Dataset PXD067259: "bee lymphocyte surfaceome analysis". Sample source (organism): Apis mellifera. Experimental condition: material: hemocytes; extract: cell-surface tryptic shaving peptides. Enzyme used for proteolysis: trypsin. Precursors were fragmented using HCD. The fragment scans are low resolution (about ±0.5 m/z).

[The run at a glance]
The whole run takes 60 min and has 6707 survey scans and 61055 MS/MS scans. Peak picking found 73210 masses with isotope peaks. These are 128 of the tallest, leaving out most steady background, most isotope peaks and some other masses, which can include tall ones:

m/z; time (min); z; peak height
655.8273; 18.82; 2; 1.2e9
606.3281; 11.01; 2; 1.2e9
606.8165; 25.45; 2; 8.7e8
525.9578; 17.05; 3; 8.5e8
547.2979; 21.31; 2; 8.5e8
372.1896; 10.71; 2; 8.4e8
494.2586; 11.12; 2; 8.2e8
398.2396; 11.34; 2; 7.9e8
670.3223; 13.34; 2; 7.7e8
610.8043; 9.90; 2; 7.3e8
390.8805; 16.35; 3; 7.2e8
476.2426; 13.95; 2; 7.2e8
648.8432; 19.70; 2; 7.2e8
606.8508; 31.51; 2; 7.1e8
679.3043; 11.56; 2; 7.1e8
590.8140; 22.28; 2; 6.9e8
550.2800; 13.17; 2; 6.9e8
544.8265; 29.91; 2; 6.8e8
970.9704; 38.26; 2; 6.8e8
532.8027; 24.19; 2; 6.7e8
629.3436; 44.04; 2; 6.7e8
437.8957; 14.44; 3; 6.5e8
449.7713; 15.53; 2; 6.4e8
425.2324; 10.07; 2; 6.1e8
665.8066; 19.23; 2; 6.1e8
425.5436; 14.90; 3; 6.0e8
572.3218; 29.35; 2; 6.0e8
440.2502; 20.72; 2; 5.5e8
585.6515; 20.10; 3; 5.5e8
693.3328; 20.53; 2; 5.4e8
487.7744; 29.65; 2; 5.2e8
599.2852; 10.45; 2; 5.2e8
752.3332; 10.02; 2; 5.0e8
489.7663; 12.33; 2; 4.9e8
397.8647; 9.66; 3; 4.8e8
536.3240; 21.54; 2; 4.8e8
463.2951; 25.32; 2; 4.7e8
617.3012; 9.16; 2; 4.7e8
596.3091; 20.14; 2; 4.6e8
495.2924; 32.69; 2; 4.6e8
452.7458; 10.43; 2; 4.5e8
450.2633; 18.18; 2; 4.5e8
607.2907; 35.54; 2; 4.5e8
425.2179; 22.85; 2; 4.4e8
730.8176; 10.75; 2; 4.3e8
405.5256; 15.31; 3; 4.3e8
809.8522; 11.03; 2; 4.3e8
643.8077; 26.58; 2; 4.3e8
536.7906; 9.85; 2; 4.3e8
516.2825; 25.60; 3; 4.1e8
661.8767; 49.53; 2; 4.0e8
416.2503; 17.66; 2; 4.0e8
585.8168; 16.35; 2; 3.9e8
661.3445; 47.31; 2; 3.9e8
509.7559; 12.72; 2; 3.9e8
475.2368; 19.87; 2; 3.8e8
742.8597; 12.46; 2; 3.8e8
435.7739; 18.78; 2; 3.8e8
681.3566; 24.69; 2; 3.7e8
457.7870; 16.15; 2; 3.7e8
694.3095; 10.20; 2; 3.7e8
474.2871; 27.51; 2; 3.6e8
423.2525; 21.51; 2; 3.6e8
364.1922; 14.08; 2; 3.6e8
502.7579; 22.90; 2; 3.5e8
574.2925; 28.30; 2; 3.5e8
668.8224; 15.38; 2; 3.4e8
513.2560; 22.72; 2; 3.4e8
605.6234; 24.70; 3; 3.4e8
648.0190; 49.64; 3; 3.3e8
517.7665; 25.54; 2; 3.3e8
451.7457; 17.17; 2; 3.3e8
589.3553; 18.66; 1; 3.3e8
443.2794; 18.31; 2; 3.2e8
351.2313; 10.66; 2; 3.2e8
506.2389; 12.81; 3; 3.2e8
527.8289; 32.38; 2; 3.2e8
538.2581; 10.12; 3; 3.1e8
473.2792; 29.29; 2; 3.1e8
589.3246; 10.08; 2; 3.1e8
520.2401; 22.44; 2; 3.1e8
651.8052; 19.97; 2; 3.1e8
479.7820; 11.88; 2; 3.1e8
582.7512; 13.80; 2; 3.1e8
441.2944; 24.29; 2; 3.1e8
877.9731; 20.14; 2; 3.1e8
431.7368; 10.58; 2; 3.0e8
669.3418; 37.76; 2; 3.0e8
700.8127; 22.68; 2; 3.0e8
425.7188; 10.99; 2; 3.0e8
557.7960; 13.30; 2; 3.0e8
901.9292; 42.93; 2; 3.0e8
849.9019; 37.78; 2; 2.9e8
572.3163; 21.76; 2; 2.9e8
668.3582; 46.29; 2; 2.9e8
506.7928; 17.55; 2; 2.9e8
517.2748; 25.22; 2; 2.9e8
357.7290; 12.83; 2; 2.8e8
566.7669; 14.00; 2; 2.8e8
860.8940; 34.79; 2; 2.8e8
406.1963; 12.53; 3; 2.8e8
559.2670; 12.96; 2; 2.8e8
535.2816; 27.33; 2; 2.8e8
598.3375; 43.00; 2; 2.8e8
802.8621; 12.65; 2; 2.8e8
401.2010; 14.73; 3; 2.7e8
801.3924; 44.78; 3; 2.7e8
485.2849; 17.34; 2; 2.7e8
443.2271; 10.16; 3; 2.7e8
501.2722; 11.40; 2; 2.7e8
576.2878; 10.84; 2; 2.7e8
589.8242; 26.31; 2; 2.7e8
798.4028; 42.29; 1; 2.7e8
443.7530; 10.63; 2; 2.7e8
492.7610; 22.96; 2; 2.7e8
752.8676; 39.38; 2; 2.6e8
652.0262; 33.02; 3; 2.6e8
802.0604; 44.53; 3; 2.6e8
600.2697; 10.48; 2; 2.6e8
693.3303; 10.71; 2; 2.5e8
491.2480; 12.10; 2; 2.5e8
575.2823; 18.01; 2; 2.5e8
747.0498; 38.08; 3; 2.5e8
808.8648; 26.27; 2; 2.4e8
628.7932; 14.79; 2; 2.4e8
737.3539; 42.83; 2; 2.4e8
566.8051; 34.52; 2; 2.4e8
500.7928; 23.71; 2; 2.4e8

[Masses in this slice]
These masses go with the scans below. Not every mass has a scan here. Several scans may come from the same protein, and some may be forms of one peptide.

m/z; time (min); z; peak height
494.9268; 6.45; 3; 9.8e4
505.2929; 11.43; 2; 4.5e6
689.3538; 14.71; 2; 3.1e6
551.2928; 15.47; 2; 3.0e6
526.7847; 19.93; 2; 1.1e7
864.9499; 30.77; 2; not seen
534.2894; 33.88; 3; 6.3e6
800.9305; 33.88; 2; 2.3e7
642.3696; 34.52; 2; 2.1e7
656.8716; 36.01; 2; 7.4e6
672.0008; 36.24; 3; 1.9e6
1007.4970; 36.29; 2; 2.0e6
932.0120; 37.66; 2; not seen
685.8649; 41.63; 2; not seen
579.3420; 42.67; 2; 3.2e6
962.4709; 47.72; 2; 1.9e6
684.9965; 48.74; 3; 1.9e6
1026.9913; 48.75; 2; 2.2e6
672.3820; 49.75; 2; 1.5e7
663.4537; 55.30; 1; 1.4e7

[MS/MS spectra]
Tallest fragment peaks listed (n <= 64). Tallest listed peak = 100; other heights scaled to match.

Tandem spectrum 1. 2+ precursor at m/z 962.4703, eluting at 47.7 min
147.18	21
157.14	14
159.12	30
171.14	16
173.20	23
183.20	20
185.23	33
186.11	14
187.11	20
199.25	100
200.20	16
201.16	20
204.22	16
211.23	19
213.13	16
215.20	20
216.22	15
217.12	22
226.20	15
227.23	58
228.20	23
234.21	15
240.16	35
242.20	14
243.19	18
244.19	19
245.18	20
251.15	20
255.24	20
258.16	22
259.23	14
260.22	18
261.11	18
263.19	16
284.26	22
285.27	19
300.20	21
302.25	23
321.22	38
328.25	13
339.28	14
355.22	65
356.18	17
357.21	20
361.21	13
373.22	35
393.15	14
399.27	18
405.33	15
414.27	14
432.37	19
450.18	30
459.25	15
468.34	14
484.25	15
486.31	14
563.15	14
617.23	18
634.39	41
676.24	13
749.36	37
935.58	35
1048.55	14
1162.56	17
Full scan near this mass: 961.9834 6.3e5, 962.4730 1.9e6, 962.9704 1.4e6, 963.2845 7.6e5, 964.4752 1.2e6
Potential peptides:
* IIEQDYNLWDALESSK - 0.99
Peaks accounted for: {"147.18": "y1", "159.12": "imm W", "199.25": "a2", "217.12": "y2-NH3", "227.23": "b2", "234.21": "y2", "321.22": "y3", "328.25": "a3", "450.18": "y4", "468.34": "y8++", "484.25": "b4", "634.39": "y6", "749.36": "y7", "935.58": "y8", "1048.55": "y9", "1162.56": "y10"}

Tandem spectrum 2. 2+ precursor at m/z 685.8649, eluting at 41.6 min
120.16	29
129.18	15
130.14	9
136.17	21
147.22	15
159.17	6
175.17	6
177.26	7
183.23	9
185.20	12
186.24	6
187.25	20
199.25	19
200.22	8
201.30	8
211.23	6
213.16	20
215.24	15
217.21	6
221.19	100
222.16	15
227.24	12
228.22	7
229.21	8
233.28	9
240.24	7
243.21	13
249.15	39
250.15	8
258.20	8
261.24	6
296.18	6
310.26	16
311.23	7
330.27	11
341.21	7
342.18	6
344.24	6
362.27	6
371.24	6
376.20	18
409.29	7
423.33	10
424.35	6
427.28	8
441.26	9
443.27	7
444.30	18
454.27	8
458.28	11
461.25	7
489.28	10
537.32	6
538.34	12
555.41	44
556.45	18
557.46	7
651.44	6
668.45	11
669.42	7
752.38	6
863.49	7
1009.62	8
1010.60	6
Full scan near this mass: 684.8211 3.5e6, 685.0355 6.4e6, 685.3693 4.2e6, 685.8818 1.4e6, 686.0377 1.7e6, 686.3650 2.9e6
Potential peptides:
* TFLEQTLDIYK - 0.99
Peaks accounted for: {"120.16": "imm F", "129.18": "y1-H2O", "136.17": "imm Y", "147.22": "y1", "221.19": "a2", "249.15": "b2", "310.26": "y2", "344.24": "b3-H2O", "362.27": "b3", "423.33": "y3", "538.34": "y4", "651.44": "y5", "752.38": "y6", "863.49": "y7-NH3", "1009.62": "y8", "1010.60": "y8 iso1"}

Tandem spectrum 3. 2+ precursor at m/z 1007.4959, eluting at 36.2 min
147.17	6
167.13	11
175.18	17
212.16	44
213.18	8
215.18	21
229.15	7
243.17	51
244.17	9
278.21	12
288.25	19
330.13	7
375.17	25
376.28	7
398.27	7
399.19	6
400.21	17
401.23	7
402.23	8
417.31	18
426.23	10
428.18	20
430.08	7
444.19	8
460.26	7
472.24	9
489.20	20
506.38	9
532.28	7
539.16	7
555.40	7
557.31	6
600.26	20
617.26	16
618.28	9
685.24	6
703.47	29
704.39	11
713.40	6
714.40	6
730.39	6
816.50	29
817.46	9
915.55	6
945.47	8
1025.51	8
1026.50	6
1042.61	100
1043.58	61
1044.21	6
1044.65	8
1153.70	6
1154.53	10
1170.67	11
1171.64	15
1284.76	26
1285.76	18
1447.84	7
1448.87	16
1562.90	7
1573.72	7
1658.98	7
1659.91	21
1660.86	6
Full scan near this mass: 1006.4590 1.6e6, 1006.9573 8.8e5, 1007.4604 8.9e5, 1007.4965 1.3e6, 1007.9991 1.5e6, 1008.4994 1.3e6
Potential peptides:
* IELPNYNQPELGNDEIR - 0.99
Peaks accounted for: {"175.18": "y1", "215.18": "a2", "243.17": "b2", "288.25": "y2", "400.21": "y3-NH3", "417.31": "y3", "532.28": "y4", "703.47": "y6", "704.39": "y6 iso1", "713.40": "b6-NH3", "730.39": "b6", "816.50": "y7", "817.46": "y7 iso1", "945.47": "y8", "1025.51": "y9-NH3", "1026.50": "y9-NH3 iso1", "1042.61": "y9", "1043.58": "y9 iso1", "1153.70": "y10-NH3", "1170.67": "y10", "1284.76": "y11", "1285.76": "y11 iso1", "1447.84": "y12", "1658.98": "y14"}

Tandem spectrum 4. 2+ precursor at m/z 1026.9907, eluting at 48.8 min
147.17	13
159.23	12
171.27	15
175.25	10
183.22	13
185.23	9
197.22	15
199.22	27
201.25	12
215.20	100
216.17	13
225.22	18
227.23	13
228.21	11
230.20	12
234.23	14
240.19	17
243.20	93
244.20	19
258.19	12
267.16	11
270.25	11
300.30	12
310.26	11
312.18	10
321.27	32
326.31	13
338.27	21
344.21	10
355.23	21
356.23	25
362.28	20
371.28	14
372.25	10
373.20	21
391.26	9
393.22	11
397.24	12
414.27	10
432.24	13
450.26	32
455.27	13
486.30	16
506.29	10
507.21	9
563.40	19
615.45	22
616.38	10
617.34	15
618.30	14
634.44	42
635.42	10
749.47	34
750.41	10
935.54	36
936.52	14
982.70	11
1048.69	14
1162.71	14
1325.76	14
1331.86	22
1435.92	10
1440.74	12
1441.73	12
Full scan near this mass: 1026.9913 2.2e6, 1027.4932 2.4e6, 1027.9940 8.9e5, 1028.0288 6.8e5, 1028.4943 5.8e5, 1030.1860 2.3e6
Against scan 1, this peptide measures about 129.04 Da heavier. The peaks in common include scan 1's y2, y3, y4, y6, y7, y8, y9 and y10. Shifted by that mass: scan 1's b2 to 356.23 (b3 here).
Potential peptides:
* EIIEQDYNLWDALESSK - 0.99
Peaks accounted for: {"147.17": "y1", "159.23": "imm W", "215.20": "a2", "225.22": "b2-H2O", "234.23": "y2", "243.20": "b2", "321.27": "y3", "338.27": "b3-H2O", "356.23": "b3", "432.24": "y4-H2O", "450.26": "y4", "563.40": "y5", "634.44": "y6", "635.42": "y6 iso1", "749.47": "y7", "750.41": "y7 iso1", "935.54": "y8", "936.52": "y8 iso1", "1048.69": "y9", "1162.71": "y10", "1325.76": "y11", "1440.74": "y12", "1441.73": "y12 iso1"}

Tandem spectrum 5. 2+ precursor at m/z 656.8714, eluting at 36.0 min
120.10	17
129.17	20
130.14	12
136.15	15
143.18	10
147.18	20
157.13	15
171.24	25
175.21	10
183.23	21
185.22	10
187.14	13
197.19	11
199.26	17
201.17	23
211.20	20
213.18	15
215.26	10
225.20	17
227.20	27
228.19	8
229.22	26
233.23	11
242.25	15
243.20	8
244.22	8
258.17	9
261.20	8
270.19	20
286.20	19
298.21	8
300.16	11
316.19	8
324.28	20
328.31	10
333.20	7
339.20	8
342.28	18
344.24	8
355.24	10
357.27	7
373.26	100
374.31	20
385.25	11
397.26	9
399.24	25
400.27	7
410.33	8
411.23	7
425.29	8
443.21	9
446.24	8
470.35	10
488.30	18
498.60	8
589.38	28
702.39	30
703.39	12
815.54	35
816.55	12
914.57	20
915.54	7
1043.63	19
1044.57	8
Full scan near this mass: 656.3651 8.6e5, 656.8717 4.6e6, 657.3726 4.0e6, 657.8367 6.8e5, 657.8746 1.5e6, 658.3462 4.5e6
Potential peptides:
* LGVEVLITDPEK - 0.99
Peaks accounted for: {"129.17": "y1-H2O", "143.18": "a2", "147.18": "y1", "171.24": "b2", "242.25": "a3", "258.17": "y2-H2O", "270.19": "b3", "355.24": "y3-H2O", "373.26": "y3", "374.31": "y3 iso1", "399.24": "b4", "400.27": "b4 iso1", "470.35": "a5", "488.30": "y4", "589.38": "y5", "702.39": "y6", "703.39": "y6 iso1", "815.54": "y7", "816.55": "y7 iso1", "914.57": "y8", "915.54": "y8 iso1", "1043.63": "y9", "1044.57": "y9 iso1"}

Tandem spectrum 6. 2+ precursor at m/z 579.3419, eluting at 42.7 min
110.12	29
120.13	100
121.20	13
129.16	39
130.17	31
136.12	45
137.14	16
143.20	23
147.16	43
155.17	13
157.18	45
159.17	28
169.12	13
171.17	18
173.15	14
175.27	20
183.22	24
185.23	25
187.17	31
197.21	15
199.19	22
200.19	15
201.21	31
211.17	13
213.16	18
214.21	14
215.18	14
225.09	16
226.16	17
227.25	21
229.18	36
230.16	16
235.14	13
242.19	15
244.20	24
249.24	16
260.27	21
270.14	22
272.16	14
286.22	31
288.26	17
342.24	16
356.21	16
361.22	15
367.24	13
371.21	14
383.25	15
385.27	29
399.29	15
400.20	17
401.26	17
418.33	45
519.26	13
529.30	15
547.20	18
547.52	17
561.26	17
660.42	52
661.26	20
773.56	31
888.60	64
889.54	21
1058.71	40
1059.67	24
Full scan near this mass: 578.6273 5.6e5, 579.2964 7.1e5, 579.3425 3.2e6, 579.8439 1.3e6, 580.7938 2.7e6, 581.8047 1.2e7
Potential peptides:
* VGLDLLEGTIK - 0.99
Peaks accounted for: {"129.16": "a2", "147.16": "y1", "157.18": "b2", "242.19": "a3 or y2-H2O", "260.27": "y2", "270.14": "b3", "361.22": "y3", "367.24": "b4-H2O", "385.27": "b4", "401.26": "y4-NH3", "418.33": "y4", "660.42": "y6", "661.26": "y6 iso1", "773.56": "y7", "888.60": "y8", "889.54": "y8 iso1", "1058.71": "y10", "1059.67": "y10 iso1"}

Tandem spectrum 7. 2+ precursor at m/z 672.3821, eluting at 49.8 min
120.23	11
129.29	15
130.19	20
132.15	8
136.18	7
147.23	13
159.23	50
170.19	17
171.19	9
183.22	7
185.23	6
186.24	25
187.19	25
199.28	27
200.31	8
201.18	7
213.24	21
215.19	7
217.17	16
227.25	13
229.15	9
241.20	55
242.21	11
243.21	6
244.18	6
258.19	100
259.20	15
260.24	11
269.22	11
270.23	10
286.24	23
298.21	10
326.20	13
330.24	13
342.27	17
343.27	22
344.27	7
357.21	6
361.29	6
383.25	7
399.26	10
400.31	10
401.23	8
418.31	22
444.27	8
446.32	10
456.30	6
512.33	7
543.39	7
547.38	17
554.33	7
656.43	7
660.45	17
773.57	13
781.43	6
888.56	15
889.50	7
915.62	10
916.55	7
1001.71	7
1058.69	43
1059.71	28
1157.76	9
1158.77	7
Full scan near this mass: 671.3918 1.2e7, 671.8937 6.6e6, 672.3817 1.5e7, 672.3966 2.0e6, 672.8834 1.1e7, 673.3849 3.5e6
Compared with scan 6, this peptide measures about 186.08 Da heavier. Shared peaks include that scan's y1, y2, y3, y4, y6, y7, y8 and y10. Shifted by that mass: that scan's b2 to 343.27 (b3 here), b3 to 456.30 (b4 here).
Potential peptides:
* WVGLDLLEGTIK - 0.99
Peaks accounted for: {"130.19": "y1-NH3", "147.23": "y1", "258.19": "a2", "260.24": "y2", "269.22": "b2-NH3", "286.24": "b2", "343.27": "b3", "361.29": "y3", "400.31": "y4-H2O", "418.31": "y4", "456.30": "b4", "543.39": "a5", "547.38": "y5", "554.33": "b5-NH3", "656.43": "a6", "660.45": "y6", "773.57": "y7", "888.56": "y8", "889.50": "y8 iso1", "1001.71": "y9", "1058.69": "y10", "1059.71": "y10 iso1", "1157.76": "y11", "1158.77": "y11 iso1"}

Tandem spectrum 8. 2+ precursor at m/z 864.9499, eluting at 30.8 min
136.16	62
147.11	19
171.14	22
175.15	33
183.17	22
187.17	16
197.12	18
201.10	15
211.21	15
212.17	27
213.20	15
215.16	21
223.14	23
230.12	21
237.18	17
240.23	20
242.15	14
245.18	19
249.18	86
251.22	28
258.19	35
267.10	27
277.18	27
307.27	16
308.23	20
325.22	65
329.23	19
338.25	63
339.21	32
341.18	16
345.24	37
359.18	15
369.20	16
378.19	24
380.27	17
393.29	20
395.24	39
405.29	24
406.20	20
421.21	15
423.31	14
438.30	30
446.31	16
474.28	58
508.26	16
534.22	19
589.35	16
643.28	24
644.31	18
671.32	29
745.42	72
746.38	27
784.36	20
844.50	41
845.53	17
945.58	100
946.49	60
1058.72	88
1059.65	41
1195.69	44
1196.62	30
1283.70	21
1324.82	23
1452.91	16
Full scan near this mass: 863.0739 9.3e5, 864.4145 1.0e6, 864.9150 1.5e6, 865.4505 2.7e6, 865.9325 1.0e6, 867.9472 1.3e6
Potential peptides:
* YIQEHLTVGVDELGR - 0.99
Peaks accounted for: {"175.15": "y1", "215.16": "y2-NH3", "249.18": "a2", "277.18": "b2", "345.24": "y3", "405.29": "b3", "474.28": "y4", "534.22": "b4", "589.35": "y5", "643.28": "a5", "671.32": "b5", "745.42": "y7", "746.38": "y7 iso1", "784.36": "b6", "844.50": "y8", "845.53": "y8 iso1", "945.58": "y9", "946.49": "y9 iso1", "1058.72": "y10", "1059.65": "y10 iso1", "1195.69": "y11", "1196.62": "y11 iso1", "1324.82": "y12", "1452.91": "y13"}

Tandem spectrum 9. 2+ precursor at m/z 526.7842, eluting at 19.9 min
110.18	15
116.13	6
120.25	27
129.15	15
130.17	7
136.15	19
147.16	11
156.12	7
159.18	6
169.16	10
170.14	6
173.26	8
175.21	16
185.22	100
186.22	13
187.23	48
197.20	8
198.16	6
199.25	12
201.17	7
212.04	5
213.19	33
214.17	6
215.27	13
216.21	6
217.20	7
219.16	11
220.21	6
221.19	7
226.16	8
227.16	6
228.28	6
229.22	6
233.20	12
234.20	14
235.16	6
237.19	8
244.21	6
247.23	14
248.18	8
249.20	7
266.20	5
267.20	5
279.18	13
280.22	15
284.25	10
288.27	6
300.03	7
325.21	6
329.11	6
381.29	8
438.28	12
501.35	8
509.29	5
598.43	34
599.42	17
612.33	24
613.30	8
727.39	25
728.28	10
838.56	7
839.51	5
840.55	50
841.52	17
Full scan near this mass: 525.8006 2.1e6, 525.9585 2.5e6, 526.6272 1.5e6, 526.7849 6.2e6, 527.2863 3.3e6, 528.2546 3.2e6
Potential peptides:
* VILDSSGFSK - 0.99
Peaks accounted for: {"120.25": "imm F", "129.15": "y1-H2O", "147.16": "y1", "185.22": "a2", "213.19": "b2", "217.20": "y2-NH3", "234.20": "y2", "381.29": "y3", "438.28": "y4", "612.33": "y6", "613.30": "y6 iso1", "727.39": "y7", "728.28": "y7 iso1", "840.55": "y8", "841.52": "y8 iso1"}

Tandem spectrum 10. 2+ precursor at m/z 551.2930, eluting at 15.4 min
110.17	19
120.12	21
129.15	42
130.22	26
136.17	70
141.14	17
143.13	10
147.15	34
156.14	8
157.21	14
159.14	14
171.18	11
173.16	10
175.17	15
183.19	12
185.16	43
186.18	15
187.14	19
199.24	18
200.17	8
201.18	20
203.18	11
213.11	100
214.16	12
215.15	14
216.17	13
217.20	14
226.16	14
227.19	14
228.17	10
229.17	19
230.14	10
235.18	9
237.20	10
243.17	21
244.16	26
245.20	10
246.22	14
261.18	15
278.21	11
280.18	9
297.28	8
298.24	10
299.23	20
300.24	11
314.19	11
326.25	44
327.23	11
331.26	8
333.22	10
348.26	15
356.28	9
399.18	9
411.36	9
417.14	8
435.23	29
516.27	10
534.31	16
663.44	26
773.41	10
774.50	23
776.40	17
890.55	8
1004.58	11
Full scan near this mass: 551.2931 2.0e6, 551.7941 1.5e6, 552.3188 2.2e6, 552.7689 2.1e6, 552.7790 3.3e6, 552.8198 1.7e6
Potential peptides:
* PDIIEVSSNK - 0.99
Peaks accounted for: {"129.15": "y1-H2O", "147.15": "y1", "185.16": "a2", "213.11": "b2", "243.17": "y2-H2O", "244.16": "y2-NH3", "261.18": "y2", "298.24": "a3", "326.25": "b3", "348.26": "y3", "411.36": "a4", "435.23": "y4", "516.27": "y5-H2O", "534.31": "y5", "663.44": "y6", "776.40": "y7", "1004.58": "y9"}

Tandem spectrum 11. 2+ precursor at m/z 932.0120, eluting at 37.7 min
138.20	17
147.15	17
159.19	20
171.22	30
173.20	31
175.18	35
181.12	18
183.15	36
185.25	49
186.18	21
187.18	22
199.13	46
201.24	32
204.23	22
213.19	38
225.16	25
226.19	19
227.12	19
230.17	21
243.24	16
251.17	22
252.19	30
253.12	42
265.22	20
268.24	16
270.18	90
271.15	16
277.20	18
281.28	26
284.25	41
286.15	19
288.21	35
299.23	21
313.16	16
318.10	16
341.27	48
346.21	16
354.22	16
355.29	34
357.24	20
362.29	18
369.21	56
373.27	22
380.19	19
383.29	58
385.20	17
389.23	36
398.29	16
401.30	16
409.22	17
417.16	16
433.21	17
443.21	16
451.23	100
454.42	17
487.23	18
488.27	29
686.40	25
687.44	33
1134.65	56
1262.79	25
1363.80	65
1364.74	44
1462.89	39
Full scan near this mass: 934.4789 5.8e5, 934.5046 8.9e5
Potential peptides:
* VTSIVTQGNEFAQVTIR - 0.90
Peaks accounted for: {"173.20": "a2", "175.18": "y1", "183.15": "b2-H2O", "201.24": "b2", "270.18": "b3-H2O or y2-H2O", "288.21": "y2 or b3", "373.27": "a4", "383.29": "b4-H2O", "389.23": "y3", "401.30": "b4", "488.27": "y4", "687.44": "y6", "1134.65": "y10", "1262.79": "y11", "1363.80": "y12", "1364.74": "y12 iso1", "1462.89": "y13"}

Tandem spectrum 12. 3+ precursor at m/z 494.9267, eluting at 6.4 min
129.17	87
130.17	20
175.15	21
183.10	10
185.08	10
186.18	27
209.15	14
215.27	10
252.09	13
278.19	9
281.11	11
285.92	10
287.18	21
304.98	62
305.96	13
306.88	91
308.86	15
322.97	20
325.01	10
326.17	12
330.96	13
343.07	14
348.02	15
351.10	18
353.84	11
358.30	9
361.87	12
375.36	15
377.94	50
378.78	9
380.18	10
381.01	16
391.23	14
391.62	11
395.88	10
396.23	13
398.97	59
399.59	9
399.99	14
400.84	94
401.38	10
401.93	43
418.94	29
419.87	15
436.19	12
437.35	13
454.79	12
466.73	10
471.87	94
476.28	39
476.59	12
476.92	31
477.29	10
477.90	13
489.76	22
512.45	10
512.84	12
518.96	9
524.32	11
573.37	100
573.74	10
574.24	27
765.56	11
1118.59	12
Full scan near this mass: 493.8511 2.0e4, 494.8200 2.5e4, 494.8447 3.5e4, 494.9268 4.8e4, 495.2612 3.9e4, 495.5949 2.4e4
Potential peptides:
* LNHASTTGKPTAER - 0.99
Peaks accounted for: {"175.15": "y1", "183.10": "b3++", "358.30": "y3-NH3", "375.36": "y3", "380.18": "y7++", "391.62": "b8++", "436.19": "b4", "471.87": "y9-H2O++", "476.28": "y4", "524.32": "y10++", "573.37": "y5", "1118.59": "y11"}

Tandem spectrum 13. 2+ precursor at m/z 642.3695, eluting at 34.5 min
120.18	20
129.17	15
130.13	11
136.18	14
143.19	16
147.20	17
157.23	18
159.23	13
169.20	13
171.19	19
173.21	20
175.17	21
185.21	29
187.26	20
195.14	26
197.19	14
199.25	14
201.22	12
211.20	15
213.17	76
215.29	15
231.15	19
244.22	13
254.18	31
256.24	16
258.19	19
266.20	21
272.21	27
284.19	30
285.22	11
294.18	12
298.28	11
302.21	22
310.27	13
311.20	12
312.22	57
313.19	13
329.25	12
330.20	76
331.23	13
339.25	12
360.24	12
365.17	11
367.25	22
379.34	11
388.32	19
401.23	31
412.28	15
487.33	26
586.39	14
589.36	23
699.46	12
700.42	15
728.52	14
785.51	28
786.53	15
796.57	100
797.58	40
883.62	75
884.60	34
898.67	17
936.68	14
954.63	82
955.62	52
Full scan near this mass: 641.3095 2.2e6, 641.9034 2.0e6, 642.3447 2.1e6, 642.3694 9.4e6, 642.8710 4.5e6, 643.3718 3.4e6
Potential peptides:
* [+42.0106]-STVASPLVVGGVR - 0.99
Peaks accounted for: {"130.13": "b1", "175.17": "y1", "213.17": "b2-H2O", "231.15": "b2", "256.24": "y2-H2O", "302.21": "a3", "312.22": "b3-H2O", "330.20": "b3", "331.23": "y3", "388.32": "y4", "401.23": "b4", "487.33": "y5", "586.39": "y6", "699.46": "y7", "796.57": "y8", "883.62": "y9", "884.60": "y9 iso1", "954.63": "y10", "955.62": "y10 iso1"}

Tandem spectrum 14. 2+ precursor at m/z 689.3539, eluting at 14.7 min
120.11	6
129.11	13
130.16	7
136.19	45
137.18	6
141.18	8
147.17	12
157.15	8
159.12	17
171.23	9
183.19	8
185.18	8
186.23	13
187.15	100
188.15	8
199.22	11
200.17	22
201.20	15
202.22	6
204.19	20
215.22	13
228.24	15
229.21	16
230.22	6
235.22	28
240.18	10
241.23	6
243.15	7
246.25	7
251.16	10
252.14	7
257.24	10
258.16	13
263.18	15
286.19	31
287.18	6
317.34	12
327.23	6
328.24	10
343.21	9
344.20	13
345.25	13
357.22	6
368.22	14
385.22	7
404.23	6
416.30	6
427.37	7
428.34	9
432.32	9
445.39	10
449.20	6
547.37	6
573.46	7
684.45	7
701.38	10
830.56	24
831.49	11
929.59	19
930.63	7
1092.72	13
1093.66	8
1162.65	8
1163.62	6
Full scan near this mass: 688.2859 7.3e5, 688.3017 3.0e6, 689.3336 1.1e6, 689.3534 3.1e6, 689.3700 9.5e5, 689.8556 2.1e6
Potential peptides:
* GEVYVEQQQLGK - 0.99
Peaks accounted for: {"129.11": "y1-H2O", "136.19": "imm Y", "147.17": "y1", "159.12": "a2", "186.23": "y2-H2O", "187.15": "b2", "204.19": "y2", "258.16": "a3", "286.19": "b3", "317.34": "y3", "427.37": "y4-H2O", "428.34": "y4-NH3", "445.39": "y4", "449.20": "b4", "573.46": "y5", "684.45": "y6-NH3", "701.38": "y6", "830.56": "y7", "831.49": "y7 iso1", "929.59": "y8", "930.63": "y8 iso1", "1092.72": "y9", "1093.66": "y9 iso1"}

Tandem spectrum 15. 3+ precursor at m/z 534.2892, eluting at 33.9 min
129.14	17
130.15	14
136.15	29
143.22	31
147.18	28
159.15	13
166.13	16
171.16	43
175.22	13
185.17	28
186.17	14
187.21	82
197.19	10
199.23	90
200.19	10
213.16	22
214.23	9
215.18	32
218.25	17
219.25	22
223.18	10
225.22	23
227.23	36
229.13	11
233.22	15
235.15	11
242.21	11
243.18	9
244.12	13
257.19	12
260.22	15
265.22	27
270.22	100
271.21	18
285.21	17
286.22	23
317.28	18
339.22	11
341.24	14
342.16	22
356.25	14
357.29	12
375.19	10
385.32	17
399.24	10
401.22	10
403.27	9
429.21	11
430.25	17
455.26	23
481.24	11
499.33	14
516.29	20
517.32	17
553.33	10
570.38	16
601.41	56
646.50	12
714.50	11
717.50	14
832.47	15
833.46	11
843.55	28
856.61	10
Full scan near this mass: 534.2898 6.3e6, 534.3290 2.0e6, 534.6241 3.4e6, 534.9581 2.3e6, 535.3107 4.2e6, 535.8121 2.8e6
Potential peptides:
* TLAVNAAQDATDLVAK - 0.99
Peaks accounted for: {"129.14": "y1-H2O", "147.18": "y1", "187.21": "a2", "197.19": "b2-H2O", "215.18": "b2", "218.25": "y2", "286.22": "b3", "317.28": "y3", "385.32": "b4", "430.25": "y4", "499.33": "b5", "516.29": "y10++", "553.33": "b6-NH3", "570.38": "b6", "646.50": "y6", "717.50": "y7", "832.47": "y8", "833.46": "y8 iso1"}

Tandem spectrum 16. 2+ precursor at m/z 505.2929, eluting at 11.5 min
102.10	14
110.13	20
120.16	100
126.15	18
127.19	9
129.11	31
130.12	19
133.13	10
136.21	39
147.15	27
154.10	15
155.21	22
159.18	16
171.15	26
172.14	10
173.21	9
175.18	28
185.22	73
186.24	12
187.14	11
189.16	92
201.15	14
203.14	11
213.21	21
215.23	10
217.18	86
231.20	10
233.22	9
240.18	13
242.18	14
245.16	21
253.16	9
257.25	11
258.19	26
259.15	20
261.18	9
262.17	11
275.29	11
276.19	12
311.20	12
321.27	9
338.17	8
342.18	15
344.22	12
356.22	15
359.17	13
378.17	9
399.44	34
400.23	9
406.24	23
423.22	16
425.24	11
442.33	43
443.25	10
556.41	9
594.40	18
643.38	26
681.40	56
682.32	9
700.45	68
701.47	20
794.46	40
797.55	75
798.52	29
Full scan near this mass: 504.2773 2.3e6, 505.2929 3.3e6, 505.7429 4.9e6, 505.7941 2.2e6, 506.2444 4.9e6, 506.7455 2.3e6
Potential peptides:
* VIPGSNPAVR - 0.95
Peaks accounted for: {"175.18": "y1", "185.22": "a2", "213.21": "b2", "257.25": "y2-NH3", "399.44": "y8++", "442.33": "y4", "443.25": "y4 iso1", "556.41": "y5", "643.38": "y6", "700.45": "y7", "701.47": "y7 iso1", "797.55": "y8", "798.52": "y8 iso1"}

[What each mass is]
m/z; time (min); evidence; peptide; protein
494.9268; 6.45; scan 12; LNHASTTGKPTAER; tRNA selenocysteine-associated protein 1 (A0A7M7R7R0)
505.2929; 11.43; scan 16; VIPGSNPAVR; tRNA selenocysteine-associated protein 1 (A0A7M7R7R0)
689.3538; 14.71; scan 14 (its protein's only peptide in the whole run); GEVYVEQQQLGK; Broad-complex core protein isoforms 1/2/3/4/5 isoform X1 (A0A7M7ISE8) (rests on one peptide)
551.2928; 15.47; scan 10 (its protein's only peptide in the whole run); PDIIEVSSNK; S-formylglutathione hydrolase (A0A7M7IGF0) (rests on one peptide)
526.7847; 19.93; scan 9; VILDSSGFSK; tRNA selenocysteine-associated protein 1 (A0A7M7R7R0)
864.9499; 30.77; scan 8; YIQEHLTVGVDELGR; T-complex protein 1 subunit alpha (A0A7M7R3B6)
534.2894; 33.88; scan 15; TLAVNAAQDATDLVAK; T-complex protein 1 subunit alpha (A0A7M7R3B6)
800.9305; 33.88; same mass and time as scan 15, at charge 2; TLAVNAAQDATDLVAK; T-complex protein 1 subunit alpha (A0A7M7R3B6)
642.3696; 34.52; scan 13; [+42.0106]-STVASPLVVGGVR; T-complex protein 1 subunit alpha (A0A7M7R3B6)
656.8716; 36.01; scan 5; LGVEVLITDPEK; T-complex protein 1 subunit alpha (A0A7M7R3B6)
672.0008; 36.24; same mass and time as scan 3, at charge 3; IELPNYNQPELGNDEIR; Large ribosomal subunit protein mL45 (A0A7M7R906)
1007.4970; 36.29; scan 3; IELPNYNQPELGNDEIR; Large ribosomal subunit protein mL45 (A0A7M7R906)
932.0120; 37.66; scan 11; VTSIVTQGNEFAQVTIR; Large ribosomal subunit protein mL45 (A0A7M7R906)
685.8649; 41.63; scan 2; TFLEQTLDIYK; Large ribosomal subunit protein mL45 (A0A7M7R906)
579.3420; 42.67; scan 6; VGLDLLEGTIK; T-complex protein 1 subunit alpha (A0A7M7R3B6)
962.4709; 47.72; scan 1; IIEQDYNLWDALESSK; tRNA selenocysteine-associated protein 1 (A0A7M7R7R0)
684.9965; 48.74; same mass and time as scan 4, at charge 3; EIIEQDYNLWDALESSK; tRNA selenocysteine-associated protein 1 (A0A7M7R7R0)
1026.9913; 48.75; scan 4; EIIEQDYNLWDALESSK; tRNA selenocysteine-associated protein 1 (A0A7M7R7R0)
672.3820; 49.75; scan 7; WVGLDLLEGTIK; T-complex protein 1 subunit alpha (A0A7M7R3B6)
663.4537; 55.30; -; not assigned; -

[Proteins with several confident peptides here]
- Scans 1, 4, 9, 12 and 16: 5 peptides of tRNA selenocysteine-associated protein 1 (551421, A0A7M7R7R0). These scans cover residues 74-83, 86-99, 133-142 and 268-284 of its 295 residues.
- Scans 2, 3 and 11: 3 peptides of Large ribosomal subunit protein mL45 (552656, A0A7M7R906). These scans cover residues 58-74, 153-163 and 216-232 of its 332 residues.
- Scans 5, 6, 7, 8, 13 and 15: 6 peptides of T-complex protein 1 subunit alpha (409134, A0A7M7R3B6). These scans cover residues 2-14, 134-148, 251-262, 454-469 and 488-499 of its 557 residues.